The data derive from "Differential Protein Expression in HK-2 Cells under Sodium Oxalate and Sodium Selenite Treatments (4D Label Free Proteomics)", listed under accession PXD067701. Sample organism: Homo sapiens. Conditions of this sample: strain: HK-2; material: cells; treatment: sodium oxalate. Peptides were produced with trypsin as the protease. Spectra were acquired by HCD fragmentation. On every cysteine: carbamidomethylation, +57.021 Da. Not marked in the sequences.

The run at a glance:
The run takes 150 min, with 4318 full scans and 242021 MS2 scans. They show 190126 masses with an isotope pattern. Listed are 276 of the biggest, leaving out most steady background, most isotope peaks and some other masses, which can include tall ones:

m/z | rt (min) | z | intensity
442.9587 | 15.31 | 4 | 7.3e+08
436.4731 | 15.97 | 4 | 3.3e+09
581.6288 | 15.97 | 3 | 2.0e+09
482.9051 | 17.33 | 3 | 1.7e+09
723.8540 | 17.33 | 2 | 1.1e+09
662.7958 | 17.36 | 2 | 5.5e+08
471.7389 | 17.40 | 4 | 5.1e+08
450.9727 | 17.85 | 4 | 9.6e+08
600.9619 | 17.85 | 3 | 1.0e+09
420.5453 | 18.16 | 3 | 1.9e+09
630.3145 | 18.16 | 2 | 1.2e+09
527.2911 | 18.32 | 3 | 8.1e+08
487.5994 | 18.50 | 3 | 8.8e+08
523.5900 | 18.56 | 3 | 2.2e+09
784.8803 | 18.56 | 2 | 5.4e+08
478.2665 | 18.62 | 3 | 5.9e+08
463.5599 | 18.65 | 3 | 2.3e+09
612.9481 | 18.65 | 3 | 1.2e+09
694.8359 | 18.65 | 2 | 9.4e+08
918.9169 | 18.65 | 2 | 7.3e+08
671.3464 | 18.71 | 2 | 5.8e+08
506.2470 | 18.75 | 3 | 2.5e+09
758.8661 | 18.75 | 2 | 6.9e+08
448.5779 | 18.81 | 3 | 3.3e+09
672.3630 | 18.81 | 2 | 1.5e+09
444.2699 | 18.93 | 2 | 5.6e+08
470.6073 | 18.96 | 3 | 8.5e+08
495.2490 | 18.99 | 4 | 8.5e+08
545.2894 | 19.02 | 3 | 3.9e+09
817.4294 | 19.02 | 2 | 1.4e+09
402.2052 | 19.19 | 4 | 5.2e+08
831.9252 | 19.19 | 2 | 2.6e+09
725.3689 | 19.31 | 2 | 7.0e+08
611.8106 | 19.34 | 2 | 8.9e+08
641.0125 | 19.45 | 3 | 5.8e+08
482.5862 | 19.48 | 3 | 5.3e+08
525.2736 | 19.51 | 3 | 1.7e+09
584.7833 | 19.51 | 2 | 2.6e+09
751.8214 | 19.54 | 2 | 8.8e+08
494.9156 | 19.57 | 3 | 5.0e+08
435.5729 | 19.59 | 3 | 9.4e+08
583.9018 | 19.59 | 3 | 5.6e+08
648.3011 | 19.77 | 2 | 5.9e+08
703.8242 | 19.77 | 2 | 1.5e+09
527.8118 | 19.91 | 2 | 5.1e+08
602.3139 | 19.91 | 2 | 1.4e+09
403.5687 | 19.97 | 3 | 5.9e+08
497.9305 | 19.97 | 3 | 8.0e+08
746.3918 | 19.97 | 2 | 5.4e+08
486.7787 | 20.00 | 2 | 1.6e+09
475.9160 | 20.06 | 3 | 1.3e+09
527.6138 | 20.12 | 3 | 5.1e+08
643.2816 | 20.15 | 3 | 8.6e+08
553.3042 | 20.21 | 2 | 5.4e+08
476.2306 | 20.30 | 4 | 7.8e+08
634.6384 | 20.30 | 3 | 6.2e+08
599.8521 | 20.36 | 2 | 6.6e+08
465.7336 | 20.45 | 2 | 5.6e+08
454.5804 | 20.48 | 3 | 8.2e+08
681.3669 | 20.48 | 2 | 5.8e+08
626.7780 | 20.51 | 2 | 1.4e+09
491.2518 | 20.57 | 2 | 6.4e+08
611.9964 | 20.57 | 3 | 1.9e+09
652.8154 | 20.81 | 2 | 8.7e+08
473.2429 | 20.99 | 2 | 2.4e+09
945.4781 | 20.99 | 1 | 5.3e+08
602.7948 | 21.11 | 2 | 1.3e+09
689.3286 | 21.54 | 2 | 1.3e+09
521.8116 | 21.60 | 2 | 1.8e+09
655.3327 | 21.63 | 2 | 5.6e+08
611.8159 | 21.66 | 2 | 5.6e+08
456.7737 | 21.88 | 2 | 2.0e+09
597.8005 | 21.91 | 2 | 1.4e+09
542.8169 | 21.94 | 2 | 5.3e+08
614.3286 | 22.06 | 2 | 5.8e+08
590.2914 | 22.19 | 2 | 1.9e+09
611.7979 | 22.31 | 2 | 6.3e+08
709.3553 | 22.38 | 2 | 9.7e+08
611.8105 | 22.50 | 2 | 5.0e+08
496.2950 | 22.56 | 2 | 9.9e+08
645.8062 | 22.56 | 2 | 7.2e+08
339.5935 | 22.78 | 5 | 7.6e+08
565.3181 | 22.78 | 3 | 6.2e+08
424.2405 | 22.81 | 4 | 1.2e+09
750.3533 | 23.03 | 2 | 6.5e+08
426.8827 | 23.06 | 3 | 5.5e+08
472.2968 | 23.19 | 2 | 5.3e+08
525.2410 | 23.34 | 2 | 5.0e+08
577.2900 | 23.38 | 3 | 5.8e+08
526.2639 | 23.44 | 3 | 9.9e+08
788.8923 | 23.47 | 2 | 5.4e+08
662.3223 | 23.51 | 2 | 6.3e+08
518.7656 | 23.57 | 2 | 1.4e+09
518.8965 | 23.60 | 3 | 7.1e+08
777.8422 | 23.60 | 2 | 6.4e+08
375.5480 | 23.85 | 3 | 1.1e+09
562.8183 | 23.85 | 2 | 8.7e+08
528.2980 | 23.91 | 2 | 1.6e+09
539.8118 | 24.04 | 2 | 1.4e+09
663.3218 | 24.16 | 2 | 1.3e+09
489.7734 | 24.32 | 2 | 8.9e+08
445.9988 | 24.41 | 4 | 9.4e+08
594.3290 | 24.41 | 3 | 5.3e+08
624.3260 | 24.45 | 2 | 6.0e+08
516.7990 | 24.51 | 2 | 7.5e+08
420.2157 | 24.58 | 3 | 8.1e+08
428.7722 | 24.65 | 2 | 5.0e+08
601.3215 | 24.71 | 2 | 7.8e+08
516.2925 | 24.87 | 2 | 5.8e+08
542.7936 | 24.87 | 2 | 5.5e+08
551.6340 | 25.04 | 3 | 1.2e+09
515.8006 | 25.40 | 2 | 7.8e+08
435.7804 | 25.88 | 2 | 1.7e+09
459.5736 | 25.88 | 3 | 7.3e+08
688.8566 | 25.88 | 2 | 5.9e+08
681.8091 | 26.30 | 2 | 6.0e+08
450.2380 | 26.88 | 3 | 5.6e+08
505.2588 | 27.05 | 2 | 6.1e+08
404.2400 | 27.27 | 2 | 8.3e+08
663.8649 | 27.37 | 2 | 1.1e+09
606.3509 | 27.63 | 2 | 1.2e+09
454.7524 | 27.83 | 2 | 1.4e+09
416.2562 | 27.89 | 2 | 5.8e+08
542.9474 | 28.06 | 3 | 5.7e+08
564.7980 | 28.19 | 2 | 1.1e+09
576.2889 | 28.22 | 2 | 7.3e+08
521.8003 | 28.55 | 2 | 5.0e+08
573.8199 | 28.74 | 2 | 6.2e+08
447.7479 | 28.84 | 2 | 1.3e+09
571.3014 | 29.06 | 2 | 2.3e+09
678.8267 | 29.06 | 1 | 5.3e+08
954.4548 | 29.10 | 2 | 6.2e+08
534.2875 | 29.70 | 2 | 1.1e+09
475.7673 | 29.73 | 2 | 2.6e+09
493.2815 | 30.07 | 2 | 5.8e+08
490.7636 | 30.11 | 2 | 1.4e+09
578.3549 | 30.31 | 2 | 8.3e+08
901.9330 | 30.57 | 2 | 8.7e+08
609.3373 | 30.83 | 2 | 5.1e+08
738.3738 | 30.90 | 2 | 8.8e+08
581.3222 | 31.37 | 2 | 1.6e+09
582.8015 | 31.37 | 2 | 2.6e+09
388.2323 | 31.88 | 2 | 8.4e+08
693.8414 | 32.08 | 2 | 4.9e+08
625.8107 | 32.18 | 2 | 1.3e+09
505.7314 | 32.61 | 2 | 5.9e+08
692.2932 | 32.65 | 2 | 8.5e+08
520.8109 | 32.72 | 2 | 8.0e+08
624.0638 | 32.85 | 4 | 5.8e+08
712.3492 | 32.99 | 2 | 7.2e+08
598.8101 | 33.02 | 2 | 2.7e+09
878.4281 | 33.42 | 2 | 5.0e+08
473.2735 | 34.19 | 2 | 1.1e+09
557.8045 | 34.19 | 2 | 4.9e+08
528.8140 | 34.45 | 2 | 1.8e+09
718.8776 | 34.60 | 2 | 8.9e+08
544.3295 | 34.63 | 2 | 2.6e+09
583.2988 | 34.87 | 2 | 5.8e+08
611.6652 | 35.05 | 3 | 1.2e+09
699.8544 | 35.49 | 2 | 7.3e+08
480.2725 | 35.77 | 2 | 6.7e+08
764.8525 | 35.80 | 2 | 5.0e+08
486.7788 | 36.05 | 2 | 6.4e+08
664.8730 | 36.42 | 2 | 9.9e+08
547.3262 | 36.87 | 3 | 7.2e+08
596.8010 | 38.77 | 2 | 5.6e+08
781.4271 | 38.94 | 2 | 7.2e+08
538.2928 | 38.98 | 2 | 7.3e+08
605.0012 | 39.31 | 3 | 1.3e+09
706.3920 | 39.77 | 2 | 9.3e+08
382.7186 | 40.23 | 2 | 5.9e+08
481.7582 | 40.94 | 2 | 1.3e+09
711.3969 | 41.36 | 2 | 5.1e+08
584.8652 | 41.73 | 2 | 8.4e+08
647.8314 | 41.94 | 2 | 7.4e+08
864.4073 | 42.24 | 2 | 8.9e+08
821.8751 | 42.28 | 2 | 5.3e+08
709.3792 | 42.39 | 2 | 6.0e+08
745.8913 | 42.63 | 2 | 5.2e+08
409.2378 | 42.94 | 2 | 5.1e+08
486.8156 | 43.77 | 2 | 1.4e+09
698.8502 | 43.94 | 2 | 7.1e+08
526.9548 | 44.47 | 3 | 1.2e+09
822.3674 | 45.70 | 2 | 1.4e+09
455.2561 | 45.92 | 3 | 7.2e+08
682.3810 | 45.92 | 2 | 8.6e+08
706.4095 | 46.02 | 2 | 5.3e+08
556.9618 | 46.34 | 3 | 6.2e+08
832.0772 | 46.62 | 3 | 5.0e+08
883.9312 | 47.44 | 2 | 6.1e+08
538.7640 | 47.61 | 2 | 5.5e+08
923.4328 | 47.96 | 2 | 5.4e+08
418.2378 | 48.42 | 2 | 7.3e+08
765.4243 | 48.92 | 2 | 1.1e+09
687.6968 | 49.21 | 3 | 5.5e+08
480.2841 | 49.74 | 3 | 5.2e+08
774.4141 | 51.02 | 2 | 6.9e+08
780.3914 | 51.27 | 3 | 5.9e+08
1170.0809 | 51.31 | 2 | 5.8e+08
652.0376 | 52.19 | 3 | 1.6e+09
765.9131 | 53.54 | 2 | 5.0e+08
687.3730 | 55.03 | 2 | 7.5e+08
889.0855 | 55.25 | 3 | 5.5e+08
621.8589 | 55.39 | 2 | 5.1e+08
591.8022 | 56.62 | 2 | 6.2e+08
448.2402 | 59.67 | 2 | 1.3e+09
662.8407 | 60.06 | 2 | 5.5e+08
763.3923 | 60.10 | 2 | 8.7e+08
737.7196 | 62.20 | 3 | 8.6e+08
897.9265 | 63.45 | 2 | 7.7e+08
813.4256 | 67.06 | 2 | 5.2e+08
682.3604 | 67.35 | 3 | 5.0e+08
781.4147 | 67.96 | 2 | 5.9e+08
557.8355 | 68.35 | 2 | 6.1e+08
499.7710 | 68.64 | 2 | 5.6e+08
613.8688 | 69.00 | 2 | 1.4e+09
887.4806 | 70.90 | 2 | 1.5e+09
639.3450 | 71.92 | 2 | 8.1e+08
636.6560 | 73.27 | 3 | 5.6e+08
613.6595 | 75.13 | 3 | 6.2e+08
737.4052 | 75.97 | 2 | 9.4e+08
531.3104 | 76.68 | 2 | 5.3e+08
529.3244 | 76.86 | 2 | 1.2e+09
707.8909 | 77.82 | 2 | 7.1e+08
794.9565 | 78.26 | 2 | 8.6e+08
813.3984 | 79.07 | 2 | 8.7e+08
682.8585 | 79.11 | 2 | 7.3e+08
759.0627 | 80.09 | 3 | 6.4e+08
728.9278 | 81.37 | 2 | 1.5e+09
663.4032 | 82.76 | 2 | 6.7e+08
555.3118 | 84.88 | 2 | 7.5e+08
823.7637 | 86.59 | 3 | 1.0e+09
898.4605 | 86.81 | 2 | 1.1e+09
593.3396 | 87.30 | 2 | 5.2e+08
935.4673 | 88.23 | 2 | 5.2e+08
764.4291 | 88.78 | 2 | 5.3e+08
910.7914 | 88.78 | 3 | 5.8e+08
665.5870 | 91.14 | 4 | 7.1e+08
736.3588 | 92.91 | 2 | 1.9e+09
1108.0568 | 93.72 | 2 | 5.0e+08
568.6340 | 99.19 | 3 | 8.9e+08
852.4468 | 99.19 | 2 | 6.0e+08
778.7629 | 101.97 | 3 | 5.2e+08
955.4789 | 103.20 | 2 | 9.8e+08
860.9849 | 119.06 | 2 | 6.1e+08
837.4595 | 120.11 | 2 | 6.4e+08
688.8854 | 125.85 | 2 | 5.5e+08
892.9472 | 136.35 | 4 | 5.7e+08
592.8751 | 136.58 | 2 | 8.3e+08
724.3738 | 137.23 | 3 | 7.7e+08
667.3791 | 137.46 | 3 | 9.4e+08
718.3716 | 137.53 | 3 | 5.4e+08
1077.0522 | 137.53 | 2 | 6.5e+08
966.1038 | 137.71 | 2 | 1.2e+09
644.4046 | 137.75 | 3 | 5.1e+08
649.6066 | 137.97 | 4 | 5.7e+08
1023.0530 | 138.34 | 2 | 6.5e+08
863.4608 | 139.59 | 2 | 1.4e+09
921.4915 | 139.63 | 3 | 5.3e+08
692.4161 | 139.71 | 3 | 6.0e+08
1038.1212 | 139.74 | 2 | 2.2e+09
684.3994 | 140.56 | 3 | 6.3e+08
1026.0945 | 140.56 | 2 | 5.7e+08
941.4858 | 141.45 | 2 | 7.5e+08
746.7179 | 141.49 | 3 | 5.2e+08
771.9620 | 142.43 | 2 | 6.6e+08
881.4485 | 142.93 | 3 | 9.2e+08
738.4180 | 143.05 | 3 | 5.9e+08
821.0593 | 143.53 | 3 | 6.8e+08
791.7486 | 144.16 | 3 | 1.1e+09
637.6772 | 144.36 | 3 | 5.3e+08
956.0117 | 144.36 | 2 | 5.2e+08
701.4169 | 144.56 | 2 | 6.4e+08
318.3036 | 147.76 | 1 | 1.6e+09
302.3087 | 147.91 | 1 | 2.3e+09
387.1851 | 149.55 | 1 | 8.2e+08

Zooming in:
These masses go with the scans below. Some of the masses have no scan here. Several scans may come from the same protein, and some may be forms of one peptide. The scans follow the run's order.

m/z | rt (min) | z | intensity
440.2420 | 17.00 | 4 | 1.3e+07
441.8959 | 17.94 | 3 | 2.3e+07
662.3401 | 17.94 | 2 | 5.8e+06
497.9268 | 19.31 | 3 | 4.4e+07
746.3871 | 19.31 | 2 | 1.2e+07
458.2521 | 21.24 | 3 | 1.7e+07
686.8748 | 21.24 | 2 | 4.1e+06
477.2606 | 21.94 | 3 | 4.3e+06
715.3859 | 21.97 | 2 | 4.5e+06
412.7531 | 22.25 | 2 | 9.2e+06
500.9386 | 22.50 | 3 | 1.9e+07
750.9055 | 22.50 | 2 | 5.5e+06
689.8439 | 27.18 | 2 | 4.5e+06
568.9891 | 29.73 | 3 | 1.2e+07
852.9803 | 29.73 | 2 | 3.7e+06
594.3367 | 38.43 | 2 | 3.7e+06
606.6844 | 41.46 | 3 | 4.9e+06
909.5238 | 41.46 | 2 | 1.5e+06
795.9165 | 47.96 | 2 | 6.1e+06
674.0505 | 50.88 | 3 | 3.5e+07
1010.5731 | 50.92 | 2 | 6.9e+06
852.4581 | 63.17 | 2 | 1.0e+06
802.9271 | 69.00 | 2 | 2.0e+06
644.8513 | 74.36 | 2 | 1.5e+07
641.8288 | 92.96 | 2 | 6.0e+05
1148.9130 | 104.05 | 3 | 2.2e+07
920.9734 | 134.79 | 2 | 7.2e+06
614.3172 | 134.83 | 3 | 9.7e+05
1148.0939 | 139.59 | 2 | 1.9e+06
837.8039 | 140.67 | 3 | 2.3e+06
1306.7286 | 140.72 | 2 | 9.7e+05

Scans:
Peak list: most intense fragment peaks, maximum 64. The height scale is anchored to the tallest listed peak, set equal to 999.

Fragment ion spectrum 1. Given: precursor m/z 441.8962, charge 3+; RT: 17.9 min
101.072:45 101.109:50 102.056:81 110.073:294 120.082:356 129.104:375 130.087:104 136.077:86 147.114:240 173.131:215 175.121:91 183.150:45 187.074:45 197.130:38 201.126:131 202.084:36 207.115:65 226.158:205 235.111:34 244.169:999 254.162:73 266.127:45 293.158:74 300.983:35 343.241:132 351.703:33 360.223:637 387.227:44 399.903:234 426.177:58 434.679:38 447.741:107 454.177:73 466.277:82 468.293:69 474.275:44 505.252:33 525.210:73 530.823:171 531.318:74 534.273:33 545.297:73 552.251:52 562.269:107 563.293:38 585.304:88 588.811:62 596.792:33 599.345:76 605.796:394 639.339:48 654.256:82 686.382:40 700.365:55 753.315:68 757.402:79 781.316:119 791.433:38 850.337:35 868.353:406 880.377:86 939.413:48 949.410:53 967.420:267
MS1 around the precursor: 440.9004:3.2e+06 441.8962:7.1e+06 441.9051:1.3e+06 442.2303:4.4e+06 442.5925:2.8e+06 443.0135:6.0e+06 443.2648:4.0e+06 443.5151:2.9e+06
Peptide candidates:
1. ISGGDHAEVDVPK (confidence 99%)
Source protein: Tenascin (TNC, P24821)
Fragment ions: 101.109 (immonium K) | 102.056 (immonium E) | 110.073 (immonium H) | 129.104 (y1-H2O) | 130.087 (y1-NH3) | 147.114 (y1) | 173.131 (a2) | 201.126 (b2) | 202.084 (internal SGG) | 226.158 (y2-H2O) | 244.169 (y2) | 343.241 (y3) | 447.741 (y8^2+) | 505.252 (y9^2+) | 562.269 (y11^2+) | 596.792 (y12-H2O^2+) | 605.796 (y12^2+) | 686.382 (y6) | 757.402 (y7)

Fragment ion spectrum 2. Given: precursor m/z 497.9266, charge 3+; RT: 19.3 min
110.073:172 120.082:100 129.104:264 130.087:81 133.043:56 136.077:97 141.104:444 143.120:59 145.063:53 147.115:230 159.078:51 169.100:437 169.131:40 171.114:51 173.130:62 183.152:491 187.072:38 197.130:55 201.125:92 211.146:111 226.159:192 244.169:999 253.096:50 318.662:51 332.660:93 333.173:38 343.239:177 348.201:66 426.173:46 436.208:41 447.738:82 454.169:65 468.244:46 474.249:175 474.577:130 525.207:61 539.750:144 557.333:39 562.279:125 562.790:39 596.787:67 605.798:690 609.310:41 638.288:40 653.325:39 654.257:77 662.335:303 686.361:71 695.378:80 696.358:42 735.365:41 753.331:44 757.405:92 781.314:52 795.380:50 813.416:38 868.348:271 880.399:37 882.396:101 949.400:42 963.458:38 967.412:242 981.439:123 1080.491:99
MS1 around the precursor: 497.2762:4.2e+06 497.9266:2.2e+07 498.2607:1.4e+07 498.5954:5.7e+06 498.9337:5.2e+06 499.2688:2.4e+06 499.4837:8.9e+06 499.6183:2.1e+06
Compared with scan 1, this peptide measures about 168.09 Da heavier. Recurring here: scan 1's y1, y2, y3, y7, y8^2+, y11^2+ and y12^2+.
Peptide candidates:
1. APISGGDHAEVDVPK (confidence 99%)
Source protein: Tenascin (TNC, P24821)
Fragment ions: 110.073 (immonium H) | 129.104 (y1-H2O) | 130.087 (y1-NH3) | 141.104 (a2) | 145.063 (internal SG) | 147.115 (y1) | 169.100 (b2) | 173.130 (internal IS-CO) | 183.152 (internal PI-CO) | 197.130 (internal VP) | 201.125 (internal IS) | 211.146 (internal PI) | 226.159 (y2-H2O) | 244.169 (y2) | 253.096 (internal DH) | 343.239 (y3) | 447.738 (y8^2+) | 474.249 (y14^3+) | 557.333 (y5) | 562.279 (y11^2+) | 596.787 (y12-H2O^2+) | 605.798 (y12^2+) | 653.325 (y13-H2O^2+) | 662.335 (y13^2+) | 686.361 (y6) | 757.405 (y7)

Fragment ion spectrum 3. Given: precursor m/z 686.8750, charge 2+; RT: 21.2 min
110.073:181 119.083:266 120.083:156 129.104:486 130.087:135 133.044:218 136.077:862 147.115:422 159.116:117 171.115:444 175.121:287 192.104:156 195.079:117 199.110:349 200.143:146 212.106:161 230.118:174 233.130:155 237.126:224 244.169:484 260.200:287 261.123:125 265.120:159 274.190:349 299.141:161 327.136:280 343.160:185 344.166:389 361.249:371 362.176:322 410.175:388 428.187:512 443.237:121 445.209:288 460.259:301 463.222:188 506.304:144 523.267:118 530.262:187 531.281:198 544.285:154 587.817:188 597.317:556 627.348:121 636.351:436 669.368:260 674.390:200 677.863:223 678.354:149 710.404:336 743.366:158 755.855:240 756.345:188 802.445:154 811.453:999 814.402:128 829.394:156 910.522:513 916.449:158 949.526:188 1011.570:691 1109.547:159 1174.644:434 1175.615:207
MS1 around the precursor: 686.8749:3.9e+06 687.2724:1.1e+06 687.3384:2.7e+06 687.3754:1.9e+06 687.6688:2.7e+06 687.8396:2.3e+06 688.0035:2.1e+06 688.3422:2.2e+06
Peptide candidates:
1. TPYTVTLHGEVR (confidence 99%)
Source protein: Tenascin (TNC, P24821)
Fragment ions: 110.073 (immonium H) | 136.077 (immonium Y) | 171.115 (a2) | 175.121 (y1) | 199.110 (b2) | 237.126 (internal YT-CO) | 265.120 (internal YT) | 274.190 (y2) | 344.166 (b3-H2O) | 362.176 (b3) | 445.209 (b4-H2O) | 460.259 (y4) | 463.222 (b4) | 544.285 (b5-H2O) | 587.817 (y10^2+) | 597.317 (y5) | 627.348 (y11-H2O^2+) | 636.351 (y11^2+) | 677.863 (prec-H2O^2+) | 678.354 (prec-NH3^2+) | 710.404 (y6) | 811.453 (y7) | 910.522 (y8) | 1011.570 (y9) | 1174.644 (y10)

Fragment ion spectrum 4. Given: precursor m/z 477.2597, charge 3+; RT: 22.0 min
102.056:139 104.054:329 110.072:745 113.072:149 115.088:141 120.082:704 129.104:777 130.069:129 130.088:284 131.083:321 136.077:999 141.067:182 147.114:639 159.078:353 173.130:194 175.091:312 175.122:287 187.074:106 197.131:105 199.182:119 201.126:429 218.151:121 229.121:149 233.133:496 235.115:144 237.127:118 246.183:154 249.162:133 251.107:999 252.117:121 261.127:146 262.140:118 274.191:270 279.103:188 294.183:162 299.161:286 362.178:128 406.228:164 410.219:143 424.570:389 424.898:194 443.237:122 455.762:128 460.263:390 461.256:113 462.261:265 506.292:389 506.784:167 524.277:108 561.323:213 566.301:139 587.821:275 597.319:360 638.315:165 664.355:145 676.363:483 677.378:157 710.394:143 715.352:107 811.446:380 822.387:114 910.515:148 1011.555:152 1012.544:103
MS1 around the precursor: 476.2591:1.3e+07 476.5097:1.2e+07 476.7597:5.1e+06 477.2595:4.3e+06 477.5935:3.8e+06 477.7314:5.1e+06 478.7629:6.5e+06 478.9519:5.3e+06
Compared with scan 3, the neutral mass is about 57.02 Da heavier. Shared peaks include scan 3's y2, y4, y5, y6, y7, y8, y9 and y10^2+.
Peptide candidates:
1. GTPYTVTLHGEVR (confidence 99%)
Source protein: Tenascin (TNC, P24821)
Fragment ions: 102.056 (immonium E) | 110.072 (immonium H) | 131.083 (a2) | 136.077 (immonium Y) | 141.067 (b2-H2O) | 159.078 (b2) | 175.122 (y1) | 274.191 (y2) | 299.161 (y5^2+) | 406.228 (y7^2+) | 455.762 (y8^2+) | 460.263 (y4) | 506.292 (y9^2+) | 587.821 (y10^2+) | 597.319 (y5) | 710.394 (y6) | 811.446 (y7) | 910.515 (y8) | 1011.555 (y9)

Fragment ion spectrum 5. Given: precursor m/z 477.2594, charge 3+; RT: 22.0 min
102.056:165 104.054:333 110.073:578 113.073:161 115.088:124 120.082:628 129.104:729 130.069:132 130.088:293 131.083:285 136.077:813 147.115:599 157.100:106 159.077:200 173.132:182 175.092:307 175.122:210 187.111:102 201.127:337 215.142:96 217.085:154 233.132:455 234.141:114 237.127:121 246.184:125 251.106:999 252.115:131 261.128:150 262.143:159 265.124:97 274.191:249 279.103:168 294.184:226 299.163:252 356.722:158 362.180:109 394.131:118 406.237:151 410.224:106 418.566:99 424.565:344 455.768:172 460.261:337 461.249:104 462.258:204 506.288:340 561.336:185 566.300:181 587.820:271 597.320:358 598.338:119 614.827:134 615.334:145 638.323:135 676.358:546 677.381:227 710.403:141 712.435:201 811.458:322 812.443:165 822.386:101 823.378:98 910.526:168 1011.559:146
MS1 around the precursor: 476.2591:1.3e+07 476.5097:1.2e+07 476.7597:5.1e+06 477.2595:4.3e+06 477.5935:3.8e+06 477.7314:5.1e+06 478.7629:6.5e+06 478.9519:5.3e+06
The same precursor as scan 4 and at about the same time. The peaks in common include that scan's y6, y7, y7^2+, y8, y8^2+, y9, y9^2+ and y10^2+.
Peptide candidates:
1. GTPYTVTLHGEVR (confidence 99%)
Source protein: Tenascin (TNC, P24821)
Fragment ions: 102.056 (immonium E) | 110.073 (immonium H) | 131.083 (a2) | 136.077 (immonium Y) | 159.077 (b2) | 175.122 (y1) | 274.191 (y2) | 299.163 (y5^2+) | 406.237 (y7^2+) | 424.565 (y11^3+) | 455.768 (y8^2+) | 460.261 (y4) | 461.249 (internal PYTV) | 506.288 (y9^2+) | 587.820 (y10^2+) | 597.320 (y5) | 710.403 (y6) | 811.458 (y7) | 910.526 (y8) | 1011.559 (y9)

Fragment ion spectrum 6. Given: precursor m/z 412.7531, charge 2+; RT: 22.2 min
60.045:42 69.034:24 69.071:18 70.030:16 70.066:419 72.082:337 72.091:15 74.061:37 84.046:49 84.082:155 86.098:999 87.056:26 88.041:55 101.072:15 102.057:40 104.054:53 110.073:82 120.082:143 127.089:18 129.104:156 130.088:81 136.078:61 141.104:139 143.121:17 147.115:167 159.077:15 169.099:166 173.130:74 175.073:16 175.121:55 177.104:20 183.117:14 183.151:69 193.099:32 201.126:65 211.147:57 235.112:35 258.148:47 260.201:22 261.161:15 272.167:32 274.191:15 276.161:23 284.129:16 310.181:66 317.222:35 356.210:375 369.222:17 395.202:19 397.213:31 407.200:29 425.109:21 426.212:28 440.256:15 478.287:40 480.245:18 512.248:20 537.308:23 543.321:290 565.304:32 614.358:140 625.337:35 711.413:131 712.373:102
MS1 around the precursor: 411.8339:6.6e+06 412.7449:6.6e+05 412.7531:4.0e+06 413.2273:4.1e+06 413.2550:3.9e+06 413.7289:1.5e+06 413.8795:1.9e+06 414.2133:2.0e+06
Peptide candidates:
1. LPAPEGLK (confidence 99%)
Source protein: Tenascin (TNC, P24821)
Fragment ions: 70.066 (immonium P) | 84.046 (immonium E-H2O) | 84.082 (immonium K-NH3) | 86.098 (immonium L/I) | 102.057 (immonium E) | 129.104 (y1-H2O) | 130.088 (y1-NH3) | 141.104 (internal PA-CO) | 147.115 (y1) | 169.099 (internal PA) | 183.151 (a2) | 211.147 (b2) | 260.201 (y2) | 272.167 (y5^2+) | 284.129 (internal PEG) | 317.222 (y3) | 356.210 (y7^2+) | 397.213 (internal PEGL) | 537.308 (a6) | 543.321 (y5) | 565.304 (b6) | 614.358 (y6) | 711.413 (y7)

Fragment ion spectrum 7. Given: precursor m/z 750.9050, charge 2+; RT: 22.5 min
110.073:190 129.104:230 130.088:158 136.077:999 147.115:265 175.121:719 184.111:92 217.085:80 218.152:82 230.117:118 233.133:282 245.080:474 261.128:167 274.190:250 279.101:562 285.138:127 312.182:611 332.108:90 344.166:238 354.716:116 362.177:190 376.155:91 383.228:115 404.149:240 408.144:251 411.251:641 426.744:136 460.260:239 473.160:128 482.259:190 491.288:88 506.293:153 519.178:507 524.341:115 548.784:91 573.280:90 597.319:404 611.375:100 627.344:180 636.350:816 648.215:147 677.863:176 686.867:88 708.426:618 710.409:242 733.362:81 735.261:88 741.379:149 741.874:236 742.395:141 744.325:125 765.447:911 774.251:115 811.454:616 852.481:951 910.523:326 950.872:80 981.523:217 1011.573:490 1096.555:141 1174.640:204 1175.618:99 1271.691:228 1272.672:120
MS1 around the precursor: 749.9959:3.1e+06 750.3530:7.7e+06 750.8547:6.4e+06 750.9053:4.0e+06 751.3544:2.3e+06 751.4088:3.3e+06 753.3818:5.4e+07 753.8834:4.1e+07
Relative to scan 4, this peptide measures about 71.04 Da heavier. Recurring here: scan 4's y2, y4, y5, y6, y7, y8, y9 and y9^2+. Shifted by that mass: that scan's b2 to 230.117 (b3 here).
Peptide candidates:
1. AGTPYTVTLHGEVR (confidence 99%)
Source protein: Tenascin (TNC, P24821)
Fragment ions: 110.073 (immonium H) | 136.077 (immonium Y) | 175.121 (y1) | 230.117 (b3) | 274.190 (y2) | 344.166 (internal TPY-H2O) | 362.177 (internal TPY) | 460.260 (y4) | 506.293 (y9^2+) | 573.280 (b6-H2O) | 597.319 (y5) | 627.344 (y11-H2O^2+) | 636.350 (y11^2+) | 677.863 (y12-H2O^2+) | 710.409 (y6) | 742.395 (prec-NH3^2+) | 811.454 (y7) | 910.523 (y8) | 1011.573 (y9) | 1174.640 (y10) | 1271.691 (y11)

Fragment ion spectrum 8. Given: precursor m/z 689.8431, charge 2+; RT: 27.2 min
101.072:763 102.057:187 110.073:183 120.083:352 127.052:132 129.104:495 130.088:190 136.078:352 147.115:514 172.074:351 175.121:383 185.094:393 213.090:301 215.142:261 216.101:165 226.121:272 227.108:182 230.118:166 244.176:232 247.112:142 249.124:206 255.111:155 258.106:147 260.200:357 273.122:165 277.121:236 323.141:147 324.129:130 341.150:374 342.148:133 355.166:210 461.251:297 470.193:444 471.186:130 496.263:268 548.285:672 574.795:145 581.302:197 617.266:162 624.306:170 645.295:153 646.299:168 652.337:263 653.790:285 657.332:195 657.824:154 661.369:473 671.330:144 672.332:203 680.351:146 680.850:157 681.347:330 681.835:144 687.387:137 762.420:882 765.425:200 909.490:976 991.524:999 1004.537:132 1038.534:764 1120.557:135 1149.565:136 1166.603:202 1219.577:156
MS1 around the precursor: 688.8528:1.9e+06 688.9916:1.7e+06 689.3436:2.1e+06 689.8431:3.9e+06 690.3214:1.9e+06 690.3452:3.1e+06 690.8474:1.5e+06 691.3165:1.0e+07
Peptide candidates:
1. DPQEFTLSGTQR (confidence 99%)
Source protein: Tenascin (TNC, P24821)
Fragment ions: 101.072 (immonium Q) | 102.057 (immonium E) | 120.083 (immonium F) | 175.121 (y1) | 185.094 (a2) | 213.090 (b2) | 323.141 (b3-H2O) | 341.150 (b3) | 355.166 (internal PQE) | 461.251 (y4) | 470.193 (b4) | 548.285 (y5) | 574.795 (y10-H2O^2+) | 617.266 (b5) | 661.369 (y6) | 762.420 (y7) | 909.490 (y8) | 1038.534 (y9) | 1149.565 (y10-NH3) | 1166.603 (y10)

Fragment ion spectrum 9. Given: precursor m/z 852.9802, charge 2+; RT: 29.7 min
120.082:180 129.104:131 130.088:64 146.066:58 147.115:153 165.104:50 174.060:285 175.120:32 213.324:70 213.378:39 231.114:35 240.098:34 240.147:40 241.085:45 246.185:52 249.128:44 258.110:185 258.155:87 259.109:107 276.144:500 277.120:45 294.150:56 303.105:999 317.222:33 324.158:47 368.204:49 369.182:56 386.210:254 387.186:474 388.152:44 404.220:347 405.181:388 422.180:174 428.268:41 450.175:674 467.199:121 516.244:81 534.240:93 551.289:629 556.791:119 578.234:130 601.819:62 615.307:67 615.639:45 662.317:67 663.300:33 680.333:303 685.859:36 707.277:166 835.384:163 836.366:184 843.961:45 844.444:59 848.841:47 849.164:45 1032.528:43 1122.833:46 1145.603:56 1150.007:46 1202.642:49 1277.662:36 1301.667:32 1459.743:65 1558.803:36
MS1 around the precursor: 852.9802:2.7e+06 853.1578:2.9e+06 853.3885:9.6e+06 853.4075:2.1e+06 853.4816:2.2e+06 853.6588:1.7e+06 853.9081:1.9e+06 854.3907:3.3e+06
Peptide candidates:
1. TGLRPGTEYGIGVSAVK (confidence 85%)
Source protein: Tenascin (TNC, P24821)
Fragment ions: 129.104 (y1-H2O) | 130.088 (y1-NH3) | 147.115 (y1) | 246.185 (y2) | 317.222 (y3) | 428.268 (b4) | 601.819 (b12^2+) | 685.859 (b14-H2O^2+) | 843.961 (prec-H2O^2+) | 844.444 (prec-NH3^2+) | 1032.528 (b10) | 1145.603 (b11) | 1202.642 (b12) | 1277.662 (y13) | 1301.667 (b13) | 1459.743 (b15) | 1558.803 (b16)

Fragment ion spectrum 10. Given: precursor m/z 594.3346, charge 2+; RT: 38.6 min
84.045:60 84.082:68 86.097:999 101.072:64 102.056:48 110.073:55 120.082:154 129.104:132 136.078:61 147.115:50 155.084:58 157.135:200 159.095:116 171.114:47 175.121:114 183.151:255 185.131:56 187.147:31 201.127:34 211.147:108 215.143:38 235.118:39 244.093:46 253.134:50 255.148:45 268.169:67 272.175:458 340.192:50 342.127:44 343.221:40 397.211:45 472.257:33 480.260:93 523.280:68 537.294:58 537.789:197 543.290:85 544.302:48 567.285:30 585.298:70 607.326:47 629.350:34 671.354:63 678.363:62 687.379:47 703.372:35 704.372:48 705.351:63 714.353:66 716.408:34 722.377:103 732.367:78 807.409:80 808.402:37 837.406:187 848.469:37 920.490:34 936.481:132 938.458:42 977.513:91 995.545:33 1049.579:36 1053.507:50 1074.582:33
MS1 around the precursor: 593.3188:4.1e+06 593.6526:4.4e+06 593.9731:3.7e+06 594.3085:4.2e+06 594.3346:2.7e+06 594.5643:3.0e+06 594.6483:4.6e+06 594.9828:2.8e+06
Peptide candidates:
1. IPGLEAATPYR (confidence 95%)
Source protein: Tenascin (TNC, P24821)
Fragment ions: 84.045 (immonium E-H2O) | 86.097 (immonium L/I) | 102.056 (immonium E) | 136.078 (immonium Y) | 175.121 (y1) | 183.151 (a2) | 211.147 (b2) | 268.169 (b3) | 397.211 (internal PGLE) | 480.260 (y9-H2O^2+) | 537.789 (y10^2+) | 607.326 (y5) | 678.363 (y6) | 807.409 (y7) | 920.490 (y8) | 977.513 (y9)

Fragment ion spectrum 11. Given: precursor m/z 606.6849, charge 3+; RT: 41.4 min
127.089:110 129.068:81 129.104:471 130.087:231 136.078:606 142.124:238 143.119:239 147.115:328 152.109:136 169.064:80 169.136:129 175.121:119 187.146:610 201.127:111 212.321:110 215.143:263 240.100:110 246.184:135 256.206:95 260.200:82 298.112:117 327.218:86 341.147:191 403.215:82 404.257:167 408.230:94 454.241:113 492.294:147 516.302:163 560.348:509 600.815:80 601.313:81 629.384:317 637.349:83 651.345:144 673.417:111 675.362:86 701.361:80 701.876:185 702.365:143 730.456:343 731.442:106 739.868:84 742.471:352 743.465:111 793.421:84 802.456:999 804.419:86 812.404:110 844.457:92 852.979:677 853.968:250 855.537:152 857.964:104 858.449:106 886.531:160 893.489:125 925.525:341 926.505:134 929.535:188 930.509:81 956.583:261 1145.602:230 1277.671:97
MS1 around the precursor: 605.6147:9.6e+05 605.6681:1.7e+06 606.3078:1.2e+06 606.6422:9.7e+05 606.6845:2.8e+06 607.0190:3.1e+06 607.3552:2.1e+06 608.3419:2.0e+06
Compared with scan 9, this peptide measures about 113.09 Da heavier. The peaks in common include that scan's y1 and y2. Moved by the same mass: scan 9's b10 to 1145.602 (b11 here).
Peptide candidates:
1. LTGLRPGTEYGIGVSAVK (confidence 99%)
Source protein: Tenascin (TNC, P24821)
Fragment ions: 129.104 (y1-H2O) | 130.087 (y1-NH3) | 136.078 (immonium Y) | 147.115 (y1) | 187.146 (a2) | 215.143 (b2) | 246.184 (y2) | 327.218 (internal GLR) | 404.257 (y4) | 516.302 (y15^3+) | 560.348 (y6) | 730.456 (y8) | 802.456 (y16^2+) | 844.457 (y17-NH3^2+) | 852.979 (y17^2+) | 925.525 (b9) | 1145.602 (b11)

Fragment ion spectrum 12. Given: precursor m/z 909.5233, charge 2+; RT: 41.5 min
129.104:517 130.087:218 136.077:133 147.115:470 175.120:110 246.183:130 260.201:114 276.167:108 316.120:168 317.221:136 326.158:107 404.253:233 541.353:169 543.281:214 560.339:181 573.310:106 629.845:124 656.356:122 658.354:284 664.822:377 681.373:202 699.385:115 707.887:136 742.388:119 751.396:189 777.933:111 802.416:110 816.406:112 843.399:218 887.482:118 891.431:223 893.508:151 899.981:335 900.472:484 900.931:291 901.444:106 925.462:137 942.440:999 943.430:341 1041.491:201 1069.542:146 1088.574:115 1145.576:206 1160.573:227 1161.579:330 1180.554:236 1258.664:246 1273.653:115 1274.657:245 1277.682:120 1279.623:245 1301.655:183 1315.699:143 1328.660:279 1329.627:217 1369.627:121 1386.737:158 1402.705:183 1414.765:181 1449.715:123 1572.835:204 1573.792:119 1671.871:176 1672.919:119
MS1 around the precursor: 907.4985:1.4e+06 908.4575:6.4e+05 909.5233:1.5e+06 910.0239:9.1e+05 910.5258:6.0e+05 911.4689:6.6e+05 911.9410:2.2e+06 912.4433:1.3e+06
The same neutral mass as scan 11, in a different charge state and at about the same time. The peaks in common include scan 11's b11, y1, y2, y4 and y6.
Peptide candidates:
1. LTGLRPGTEYGIGVSAVK (confidence 99%)
Source protein: Tenascin (TNC, P24821)
Fragment ions: 129.104 (y1-H2O) | 130.087 (y1-NH3) | 136.077 (immonium Y) | 147.115 (y1) | 246.183 (y2) | 317.221 (y3) | 404.253 (y4) | 541.353 (b5) | 560.339 (y6) | 573.310 (b11^2+) | 629.845 (b12^2+) | 658.354 (b13^2+) | 699.385 (b14-NH3^2+) | 707.887 (b14^2+) | 742.388 (b15-H2O^2+) | 751.396 (b15^2+) | 893.508 (y9) | 1088.574 (b10) | 1145.576 (b11) | 1258.664 (b12) | 1277.682 (y13) | 1315.699 (b13) | 1414.765 (b14) | 1572.835 (b16)

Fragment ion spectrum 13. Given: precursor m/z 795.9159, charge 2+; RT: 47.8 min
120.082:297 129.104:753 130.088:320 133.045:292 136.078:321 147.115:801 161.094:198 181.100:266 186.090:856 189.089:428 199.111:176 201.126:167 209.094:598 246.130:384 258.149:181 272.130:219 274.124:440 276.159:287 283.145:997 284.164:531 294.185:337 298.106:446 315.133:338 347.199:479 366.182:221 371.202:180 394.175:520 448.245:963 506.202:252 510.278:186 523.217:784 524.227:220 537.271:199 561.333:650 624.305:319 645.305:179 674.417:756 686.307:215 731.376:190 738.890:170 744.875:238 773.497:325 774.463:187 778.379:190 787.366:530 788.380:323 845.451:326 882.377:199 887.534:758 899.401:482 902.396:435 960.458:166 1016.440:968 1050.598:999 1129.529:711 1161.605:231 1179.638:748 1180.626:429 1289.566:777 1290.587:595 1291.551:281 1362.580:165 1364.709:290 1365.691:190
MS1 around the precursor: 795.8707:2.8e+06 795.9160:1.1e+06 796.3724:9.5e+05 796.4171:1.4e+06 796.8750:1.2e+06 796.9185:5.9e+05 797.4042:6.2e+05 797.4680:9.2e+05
Peptide candidates:
1. EPGQEYNVLLTAEK (confidence 99%)
Source protein: Tenascin (TNC, P24821)
Fragment ions: 129.104 (y1-H2O) | 130.088 (y1-NH3) | 136.078 (immonium Y) | 147.115 (y1) | 199.111 (a2) | 209.094 (b2-H2O) | 258.149 (y2-H2O) | 276.159 (y2) | 283.145 (internal PGQ) | 315.133 (internal GQE) | 347.199 (y3) | 394.175 (b4-H2O) | 448.245 (y4) | 523.217 (b5-H2O) | 561.333 (y5) | 674.417 (y6) | 773.497 (y7) | 887.534 (y8) | 899.401 (b8-H2O) | 1050.598 (y9) | 1179.638 (y10) | 1364.709 (y12)

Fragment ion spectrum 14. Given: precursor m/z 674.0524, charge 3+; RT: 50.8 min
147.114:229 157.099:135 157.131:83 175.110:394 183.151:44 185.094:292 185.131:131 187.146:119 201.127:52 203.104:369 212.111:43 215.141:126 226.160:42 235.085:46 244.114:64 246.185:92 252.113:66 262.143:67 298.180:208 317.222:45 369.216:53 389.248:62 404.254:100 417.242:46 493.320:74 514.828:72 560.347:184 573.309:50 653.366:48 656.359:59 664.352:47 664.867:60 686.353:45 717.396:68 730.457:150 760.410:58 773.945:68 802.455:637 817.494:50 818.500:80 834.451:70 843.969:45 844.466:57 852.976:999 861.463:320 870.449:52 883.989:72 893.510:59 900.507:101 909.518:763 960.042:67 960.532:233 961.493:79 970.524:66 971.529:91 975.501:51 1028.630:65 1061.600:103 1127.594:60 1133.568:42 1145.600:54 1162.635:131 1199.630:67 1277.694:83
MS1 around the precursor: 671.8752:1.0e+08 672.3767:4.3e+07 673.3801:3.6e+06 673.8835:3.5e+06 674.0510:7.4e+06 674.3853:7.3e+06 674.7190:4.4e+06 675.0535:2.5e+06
Compared with scan 11, this peptide measures about 202.10 Da heavier. Shared peaks include scan 11's y1, y2, y4, y6, y8, y16^2+ and y17^2+. Shifted by that mass: scan 11's b2 to 417.242 (b4 here).
Peptide candidates:
1. TTLTGLRPGTEYGIGVSAVK (confidence 99%)
Source protein: Tenascin (TNC, P24821)
Fragment ions: 147.114 (y1) | 157.099 (internal GV) | 175.110 (a2) | 185.094 (b2-H2O) | 187.146 (internal TL-CO) | 203.104 (b2) | 215.141 (internal TL) | 246.185 (y2) | 298.180 (b3-H2O) | 317.222 (y3) | 404.254 (y4) | 417.242 (b4) | 560.347 (y6) | 717.396 (y14^2+) | 730.457 (y8) | 773.945 (y15^2+) | 802.455 (y16^2+) | 843.969 (y17-H2O^2+) | 844.466 (y17-NH3^2+) | 852.976 (y17^2+) | 893.510 (y9) | 900.507 (y18-H2O^2+) | 909.518 (y18^2+) | 960.042 (y19^2+) | 1162.635 (y12-H2O) | 1277.694 (y13)

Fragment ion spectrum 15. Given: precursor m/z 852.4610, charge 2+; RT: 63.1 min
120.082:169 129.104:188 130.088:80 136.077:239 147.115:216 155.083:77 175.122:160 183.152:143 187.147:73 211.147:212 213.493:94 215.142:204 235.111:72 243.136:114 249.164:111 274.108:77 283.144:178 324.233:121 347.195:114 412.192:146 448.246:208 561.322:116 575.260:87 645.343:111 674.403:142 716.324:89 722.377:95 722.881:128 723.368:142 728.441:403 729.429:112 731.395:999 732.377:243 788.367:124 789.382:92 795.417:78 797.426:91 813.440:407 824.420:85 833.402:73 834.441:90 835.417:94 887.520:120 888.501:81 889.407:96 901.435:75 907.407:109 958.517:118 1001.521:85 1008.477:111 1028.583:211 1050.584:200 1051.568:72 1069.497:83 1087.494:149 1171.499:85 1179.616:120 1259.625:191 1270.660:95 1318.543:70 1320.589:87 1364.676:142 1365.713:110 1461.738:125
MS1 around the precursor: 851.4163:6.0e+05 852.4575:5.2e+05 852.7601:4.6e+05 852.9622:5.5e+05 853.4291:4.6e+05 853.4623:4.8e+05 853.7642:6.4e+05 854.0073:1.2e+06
Compared with scan 13, this peptide measures about 113.09 Da heavier. The peaks in common include scan 13's y1, y3, y4, y5, y6, y8, y9 and y10.
Peptide candidates:
1. LEPGQEYNVLLTAEK (confidence 99%)
Source protein: Tenascin (TNC, P24821)
Fragment ions: 129.104 (y1-H2O) | 130.088 (y1-NH3) | 136.077 (immonium Y) | 147.115 (y1) | 215.142 (a2) | 243.136 (b2) | 347.195 (y3) | 448.246 (y4) | 561.322 (y5) | 645.343 (y11-H2O^2+) | 674.403 (y6) | 722.377 (y13-H2O^2+) | 722.881 (y13-NH3^2+) | 731.395 (y13^2+) | 887.520 (y8) | 1050.584 (y9) | 1179.616 (y10) | 1461.738 (y13)

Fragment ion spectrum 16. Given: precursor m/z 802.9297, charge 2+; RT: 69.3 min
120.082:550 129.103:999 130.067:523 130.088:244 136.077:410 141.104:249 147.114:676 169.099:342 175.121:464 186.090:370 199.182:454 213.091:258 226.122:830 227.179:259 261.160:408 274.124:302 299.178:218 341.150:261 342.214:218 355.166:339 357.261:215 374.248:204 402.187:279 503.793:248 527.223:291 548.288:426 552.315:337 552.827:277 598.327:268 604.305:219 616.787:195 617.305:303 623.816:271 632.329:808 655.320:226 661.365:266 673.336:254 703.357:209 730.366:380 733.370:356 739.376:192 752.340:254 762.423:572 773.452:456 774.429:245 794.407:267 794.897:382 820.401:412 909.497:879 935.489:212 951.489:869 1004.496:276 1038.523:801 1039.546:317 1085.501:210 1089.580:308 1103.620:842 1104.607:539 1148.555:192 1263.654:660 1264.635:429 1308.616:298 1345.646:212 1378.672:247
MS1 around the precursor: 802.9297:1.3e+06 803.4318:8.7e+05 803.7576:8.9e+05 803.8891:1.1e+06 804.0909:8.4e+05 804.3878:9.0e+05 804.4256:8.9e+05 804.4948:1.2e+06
Relative to scan 8, the neutral mass is about 226.17 Da heavier. The peaks in common include that scan's y1, y5, y6, y7, y8 and y9.
Peptide candidates:
1. LLDPQEFTLSGTQR (confidence 99%)
Source protein: Tenascin (TNC, P24821)
Fragment ions: 120.082 (immonium F) | 175.121 (y1) | 199.182 (a2) | 227.179 (b2) | 341.150 (internal DPQ) | 342.214 (b3) | 355.166 (internal PQE) | 548.288 (y5) | 623.816 (y11-NH3^2+) | 632.329 (y11^2+) | 661.365 (y6) | 762.423 (y7) | 794.407 (prec-NH3^2+) | 909.497 (y8) | 1038.523 (y9) | 1039.546 (b9-H2O) | 1263.654 (y11) | 1378.672 (y12)

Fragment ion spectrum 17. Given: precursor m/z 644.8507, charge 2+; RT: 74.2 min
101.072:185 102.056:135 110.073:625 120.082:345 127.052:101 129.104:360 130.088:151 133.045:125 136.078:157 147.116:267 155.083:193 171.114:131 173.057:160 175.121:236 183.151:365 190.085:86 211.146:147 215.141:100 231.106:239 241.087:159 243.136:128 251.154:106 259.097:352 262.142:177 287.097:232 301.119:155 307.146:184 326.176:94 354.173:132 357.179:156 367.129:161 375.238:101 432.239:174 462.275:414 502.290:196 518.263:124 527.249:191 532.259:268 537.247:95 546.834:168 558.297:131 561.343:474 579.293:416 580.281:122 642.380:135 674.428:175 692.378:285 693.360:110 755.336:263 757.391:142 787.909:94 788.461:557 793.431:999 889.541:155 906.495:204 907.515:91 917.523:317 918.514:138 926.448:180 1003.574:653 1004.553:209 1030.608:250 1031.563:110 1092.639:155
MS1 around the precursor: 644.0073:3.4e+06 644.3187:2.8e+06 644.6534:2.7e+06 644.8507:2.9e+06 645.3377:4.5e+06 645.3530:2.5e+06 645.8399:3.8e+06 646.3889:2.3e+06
Peptide candidates:
1. EELENLVSSLR (confidence 99%)
Source protein: Tenascin (TNC, P24821)
Fragment ions: 102.056 (a1) | 175.121 (y1) | 241.087 (b2-H2O) | 259.097 (b2) | 354.173 (b3-H2O) | 375.238 (y3) | 462.275 (y4) | 561.343 (y5) | 674.428 (y6) | 788.461 (y7) | 917.523 (y8) | 1030.608 (y9)

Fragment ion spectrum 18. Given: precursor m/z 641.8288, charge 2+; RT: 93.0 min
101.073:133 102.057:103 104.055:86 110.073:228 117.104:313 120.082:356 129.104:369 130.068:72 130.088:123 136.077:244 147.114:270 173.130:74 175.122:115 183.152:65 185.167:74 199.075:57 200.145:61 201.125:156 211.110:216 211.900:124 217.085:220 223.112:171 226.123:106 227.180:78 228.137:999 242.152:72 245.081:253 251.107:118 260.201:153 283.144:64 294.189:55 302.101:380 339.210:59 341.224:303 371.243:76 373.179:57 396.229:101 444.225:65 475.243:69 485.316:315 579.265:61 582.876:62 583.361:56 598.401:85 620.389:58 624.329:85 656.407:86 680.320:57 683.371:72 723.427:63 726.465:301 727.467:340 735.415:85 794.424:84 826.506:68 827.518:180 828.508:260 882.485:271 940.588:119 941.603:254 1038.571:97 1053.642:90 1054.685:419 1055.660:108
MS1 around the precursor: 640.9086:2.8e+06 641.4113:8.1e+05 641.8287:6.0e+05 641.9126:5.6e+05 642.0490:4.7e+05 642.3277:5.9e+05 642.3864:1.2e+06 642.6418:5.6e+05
Peptide candidates:
1. DEGVFDNFVLK (confidence 99%)
Source protein: Tenascin (TNC, P24821)
Fragment ions: 102.057 (immonium E) | 120.082 (immonium F) | 129.104 (y1-H2O) | 130.088 (y1-NH3) | 147.114 (y1) | 217.085 (a2) | 245.081 (b2) | 260.201 (y2) | 302.101 (b3) | 620.389 (y5) | 735.415 (y6) | 882.485 (y7) | 1038.571 (y9)

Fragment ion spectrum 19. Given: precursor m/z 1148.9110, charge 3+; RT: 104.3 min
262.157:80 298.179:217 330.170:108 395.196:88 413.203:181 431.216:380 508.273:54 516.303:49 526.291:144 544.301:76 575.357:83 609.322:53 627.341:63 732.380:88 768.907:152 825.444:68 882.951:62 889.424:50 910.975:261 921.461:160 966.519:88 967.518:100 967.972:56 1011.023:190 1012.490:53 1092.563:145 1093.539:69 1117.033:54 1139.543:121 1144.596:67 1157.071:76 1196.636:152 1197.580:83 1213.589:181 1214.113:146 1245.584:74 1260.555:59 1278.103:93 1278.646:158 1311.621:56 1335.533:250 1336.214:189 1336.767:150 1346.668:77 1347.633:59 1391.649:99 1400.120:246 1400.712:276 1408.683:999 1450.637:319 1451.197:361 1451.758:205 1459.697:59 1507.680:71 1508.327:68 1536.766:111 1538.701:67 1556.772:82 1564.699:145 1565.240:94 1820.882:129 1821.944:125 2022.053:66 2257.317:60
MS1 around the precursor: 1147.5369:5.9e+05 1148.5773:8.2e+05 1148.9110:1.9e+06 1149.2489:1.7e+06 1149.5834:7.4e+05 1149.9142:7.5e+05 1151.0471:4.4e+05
Peptide candidates:
1. TTIDLTEDEN[Deamidated]QYSIGNLKPDTEYEVSLISR (confidence 65%)
2. TTIDLTEDENQ[Deamidated]YSIGNLKPDTEYEVSLISR (confidence 25%)
3. TTIDLTEDENQYSIGN[Deamidated]LKPDTEYEVSLISR (confidence 5%)
These differ only in where the modification sits.
Source protein: Tenascin (TNC, P24821)
Fragment ions for the first candidate: 298.179 (b3-H2O) | 330.170 (internal TID) | 413.203 (b4-H2O) | 431.216 (b4) | 516.303 (a5) | 526.291 (b5-H2O) | 544.301 (b5) | 575.357 (y5) | 627.341 (b6-H2O) | 768.907 (y13^2+) | 825.444 (y14^2+) | 889.424 (b8) | 910.975 (y16^2+) | 966.519 (y8) | 967.518 (y17^2+) | 1011.023 (y18^2+) | 1092.563 (y19^2+) | 1196.636 (y10) | 1214.113 (y21^2+) | 1278.646 (y22^2+) | 1311.621 (y11) | 1391.649 (y12-NH3) | 1408.683 (y12) | 1451.197 (y25^2+) | 1536.766 (y13) | 1565.240 (y27^2+)

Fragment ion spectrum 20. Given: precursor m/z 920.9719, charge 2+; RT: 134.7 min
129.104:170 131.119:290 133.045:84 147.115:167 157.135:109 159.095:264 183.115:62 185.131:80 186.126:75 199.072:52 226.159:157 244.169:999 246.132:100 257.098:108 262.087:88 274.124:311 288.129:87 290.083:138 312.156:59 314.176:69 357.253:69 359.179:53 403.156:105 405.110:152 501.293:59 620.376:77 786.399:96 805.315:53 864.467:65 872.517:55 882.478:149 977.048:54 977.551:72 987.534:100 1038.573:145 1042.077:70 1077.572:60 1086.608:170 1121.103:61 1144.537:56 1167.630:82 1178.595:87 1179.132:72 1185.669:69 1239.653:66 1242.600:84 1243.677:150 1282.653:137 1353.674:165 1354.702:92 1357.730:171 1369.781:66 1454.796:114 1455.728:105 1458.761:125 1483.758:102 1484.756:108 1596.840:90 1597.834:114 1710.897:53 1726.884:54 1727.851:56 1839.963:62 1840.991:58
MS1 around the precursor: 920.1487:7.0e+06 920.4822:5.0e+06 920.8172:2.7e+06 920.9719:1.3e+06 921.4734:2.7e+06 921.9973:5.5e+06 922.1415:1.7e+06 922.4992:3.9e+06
Compared with scan 18, this peptide measures about 558.29 Da heavier. Shared peaks include scan 18's y1, y5, y7 and y9.
Peptide candidates:
1. LSWTADEGVFDNFVLK (confidence 90%)
Source protein: Tenascin (TNC, P24821)
Fragment ions: 129.104 (y1-H2O) | 147.115 (y1) | 159.095 (immonium W) | 183.115 (b2-H2O) | 620.376 (y5) | 864.467 (y7-H2O) | 882.478 (y7) | 1038.573 (y9) | 1167.630 (y10) | 1282.653 (y11) | 1353.674 (y12) | 1727.851 (y15)

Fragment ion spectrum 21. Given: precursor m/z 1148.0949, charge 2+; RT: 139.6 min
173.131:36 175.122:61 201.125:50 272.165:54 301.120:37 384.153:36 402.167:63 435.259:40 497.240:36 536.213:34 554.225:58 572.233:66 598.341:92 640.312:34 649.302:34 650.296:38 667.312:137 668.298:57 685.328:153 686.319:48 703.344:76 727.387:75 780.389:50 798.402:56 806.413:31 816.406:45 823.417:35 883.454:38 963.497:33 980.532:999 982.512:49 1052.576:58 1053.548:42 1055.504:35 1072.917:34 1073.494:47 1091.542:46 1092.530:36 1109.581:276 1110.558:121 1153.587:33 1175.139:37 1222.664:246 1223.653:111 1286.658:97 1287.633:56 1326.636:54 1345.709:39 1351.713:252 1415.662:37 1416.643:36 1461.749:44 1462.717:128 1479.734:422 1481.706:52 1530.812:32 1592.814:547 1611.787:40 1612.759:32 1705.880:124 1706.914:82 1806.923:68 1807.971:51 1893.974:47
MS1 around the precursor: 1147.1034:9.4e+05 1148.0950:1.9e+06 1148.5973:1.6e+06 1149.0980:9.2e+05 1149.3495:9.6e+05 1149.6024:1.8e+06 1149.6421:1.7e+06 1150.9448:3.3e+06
Peptide candidates:
1. GDQTSTIIQELEPGVEYFIR (confidence 99%)
Source protein: Tenascin (TNC, P24821)
Fragment ions: 175.122 (y1) | 301.120 (b3) | 384.153 (b4-H2O) | 402.167 (b4) | 572.233 (b6-H2O) | 598.341 (y4) | 685.328 (b7-H2O) | 686.319 (b7-NH3) | 703.344 (b7) | 727.387 (y5) | 798.402 (b8-H2O) | 816.406 (b8) | 883.454 (y7) | 963.497 (y8-NH3) | 980.532 (y8) | 1053.548 (y18-NH3^2+) | 1055.504 (b10-H2O) | 1073.494 (b10) | 1091.542 (y9-H2O) | 1092.530 (y9-NH3) | 1109.581 (y9) | 1110.558 (y19-H2O^2+) | 1222.664 (y10) | 1351.713 (y11) | 1461.749 (y12-H2O) | 1462.717 (y12-NH3) | 1479.734 (y12) | 1592.814 (y13) | 1893.974 (y16)

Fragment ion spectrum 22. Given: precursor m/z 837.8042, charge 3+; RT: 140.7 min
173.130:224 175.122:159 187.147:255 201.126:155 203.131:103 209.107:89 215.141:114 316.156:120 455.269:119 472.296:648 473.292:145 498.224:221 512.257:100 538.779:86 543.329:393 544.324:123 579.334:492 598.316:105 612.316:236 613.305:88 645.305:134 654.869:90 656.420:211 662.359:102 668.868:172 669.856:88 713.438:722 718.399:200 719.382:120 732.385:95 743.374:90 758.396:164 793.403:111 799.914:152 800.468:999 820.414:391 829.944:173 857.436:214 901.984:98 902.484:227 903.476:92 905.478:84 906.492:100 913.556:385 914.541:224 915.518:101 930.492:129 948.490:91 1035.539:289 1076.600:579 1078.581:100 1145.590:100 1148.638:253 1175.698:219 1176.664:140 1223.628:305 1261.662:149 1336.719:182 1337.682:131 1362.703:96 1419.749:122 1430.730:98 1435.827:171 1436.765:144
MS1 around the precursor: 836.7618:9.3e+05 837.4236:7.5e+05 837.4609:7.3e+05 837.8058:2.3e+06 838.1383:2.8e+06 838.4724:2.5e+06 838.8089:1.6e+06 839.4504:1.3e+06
Peptide candidates:
1. AHISGLPPSTDFIVYLSGLAPSIR (confidence 99%)
Source protein: Tenascin (TNC, P24821)
Fragment ions: 173.130 (internal IS-CO) | 175.122 (y1) | 201.126 (internal IS) | 209.107 (b2) | 455.269 (y4-NH3) | 472.296 (y4) | 498.224 (internal PPSTD) | 538.779 (b11^2+) | 543.329 (y5) | 579.334 (b6) | 612.316 (b12^2+) | 656.420 (y6) | 668.868 (b13^2+) | 713.438 (y7) | 718.399 (b14^2+) | 799.914 (b15^2+) | 800.468 (y8) | 913.556 (y9) | 1175.698 (y11) | 1223.628 (b12) | 1336.719 (b13) | 1435.827 (y13)

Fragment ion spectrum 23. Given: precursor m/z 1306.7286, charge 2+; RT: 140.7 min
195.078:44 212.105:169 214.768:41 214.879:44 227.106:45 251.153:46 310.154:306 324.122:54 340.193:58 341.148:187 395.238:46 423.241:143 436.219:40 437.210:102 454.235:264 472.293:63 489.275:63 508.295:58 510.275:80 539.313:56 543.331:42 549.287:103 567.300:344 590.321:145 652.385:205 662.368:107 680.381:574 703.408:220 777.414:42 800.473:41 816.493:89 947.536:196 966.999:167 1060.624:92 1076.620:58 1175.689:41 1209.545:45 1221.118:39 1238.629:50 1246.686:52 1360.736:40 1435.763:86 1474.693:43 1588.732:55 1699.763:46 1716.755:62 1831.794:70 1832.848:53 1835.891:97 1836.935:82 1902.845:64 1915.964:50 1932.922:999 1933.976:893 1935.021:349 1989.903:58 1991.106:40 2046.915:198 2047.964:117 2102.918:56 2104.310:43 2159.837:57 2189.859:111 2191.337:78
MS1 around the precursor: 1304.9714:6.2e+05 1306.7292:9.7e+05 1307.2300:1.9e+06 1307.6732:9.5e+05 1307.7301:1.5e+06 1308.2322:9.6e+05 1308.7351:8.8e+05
Relative to scan 22, the neutral mass is about 101.05 Da heavier. Shared peaks include scan 22's y4, y5, y8 and y11. Moved by the same mass: that scan's b2 to 310.154 (b3 here), b6 to 680.381 (b7 here).
Peptide candidates:
1. TAHISGLPPSTDFIVYLSGLAPSIR (confidence 90%)
Source protein: Tenascin (TNC, P24821)
Fragment ions: 310.154 (b3) | 423.241 (b4) | 472.293 (y4) | 510.275 (b5) | 543.331 (y5) | 549.287 (b6-H2O) | 567.300 (b6) | 652.385 (a7) | 662.368 (b7-H2O) | 680.381 (b7) | 800.473 (y8) | 1076.620 (y10) | 1175.689 (y11)

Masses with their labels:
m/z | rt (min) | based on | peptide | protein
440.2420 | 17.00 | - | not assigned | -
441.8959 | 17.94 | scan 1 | ISGGDHAEVDVPK | TNC
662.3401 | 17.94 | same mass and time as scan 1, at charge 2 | ISGGDHAEVDVPK | TNC
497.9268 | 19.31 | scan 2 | APISGGDHAEVDVPK | TNC
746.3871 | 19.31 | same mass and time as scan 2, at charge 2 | APISGGDHAEVDVPK | TNC
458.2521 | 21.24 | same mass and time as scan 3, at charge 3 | TPYTVTLHGEVR | TNC
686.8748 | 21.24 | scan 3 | TPYTVTLHGEVR | TNC
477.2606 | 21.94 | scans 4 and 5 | GTPYTVTLHGEVR | TNC
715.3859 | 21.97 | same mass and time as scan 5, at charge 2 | GTPYTVTLHGEVR | TNC
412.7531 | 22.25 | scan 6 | LPAPEGLK | TNC
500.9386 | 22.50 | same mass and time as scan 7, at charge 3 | AGTPYTVTLHGEVR | TNC
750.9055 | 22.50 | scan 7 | AGTPYTVTLHGEVR | TNC
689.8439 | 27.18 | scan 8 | DPQEFTLSGTQR | TNC
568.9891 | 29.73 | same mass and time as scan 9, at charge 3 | TGLRPGTEYGIGVSAVK | TNC
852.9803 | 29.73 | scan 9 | TGLRPGTEYGIGVSAVK | TNC
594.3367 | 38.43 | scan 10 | IPGLEAATPYR | TNC
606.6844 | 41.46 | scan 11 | LTGLRPGTEYGIGVSAVK | TNC
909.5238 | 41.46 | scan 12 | LTGLRPGTEYGIGVSAVK | TNC
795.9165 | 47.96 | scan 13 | EPGQEYNVLLTAEK | TNC
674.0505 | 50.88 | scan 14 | TTLTGLRPGTEYGIGVSAVK | TNC
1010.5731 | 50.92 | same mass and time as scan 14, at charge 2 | TTLTGLRPGTEYGIGVSAVK | TNC
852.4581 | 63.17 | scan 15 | LEPGQEYNVLLTAEK | TNC
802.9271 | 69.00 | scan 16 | LLDPQEFTLSGTQR | TNC
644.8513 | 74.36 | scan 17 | EELENLVSSLR | TNC
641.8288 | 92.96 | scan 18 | DEGVFDNFVLK | TNC
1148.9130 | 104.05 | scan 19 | TTIDLTEDEN[Deamidated]QYSIGNLKPDTEYEVSLISR (site uncertain) | TNC
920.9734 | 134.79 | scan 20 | LSWTADEGVFDNFVLK | TNC
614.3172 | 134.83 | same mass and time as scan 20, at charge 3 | LSWTADEGVFDNFVLK | TNC
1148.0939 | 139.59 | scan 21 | GDQTSTIIQELEPGVEYFIR | TNC
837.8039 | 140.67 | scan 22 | AHISGLPPSTDFIVYLSGLAPSIR | TNC
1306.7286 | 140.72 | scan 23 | TAHISGLPPSTDFIVYLSGLAPSIR | TNC

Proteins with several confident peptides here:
- Scans 1, 2, 3, 4, 5, 6, 7, 8, 9, 10, 11, 12, 13, 14, 15, 16, 17, 18, 19, 20, 21, 22 and 23: 21 peptides of Tenascin (TNC, P24821). These scans cover residues 127-137, 672-691, 712-719, 847-876, 928-942, 950-969, 1043-1057, 1318-1331, 1404-1414, 1492-1516, 1569-1582 and 1638-1653 of its 2201 residues.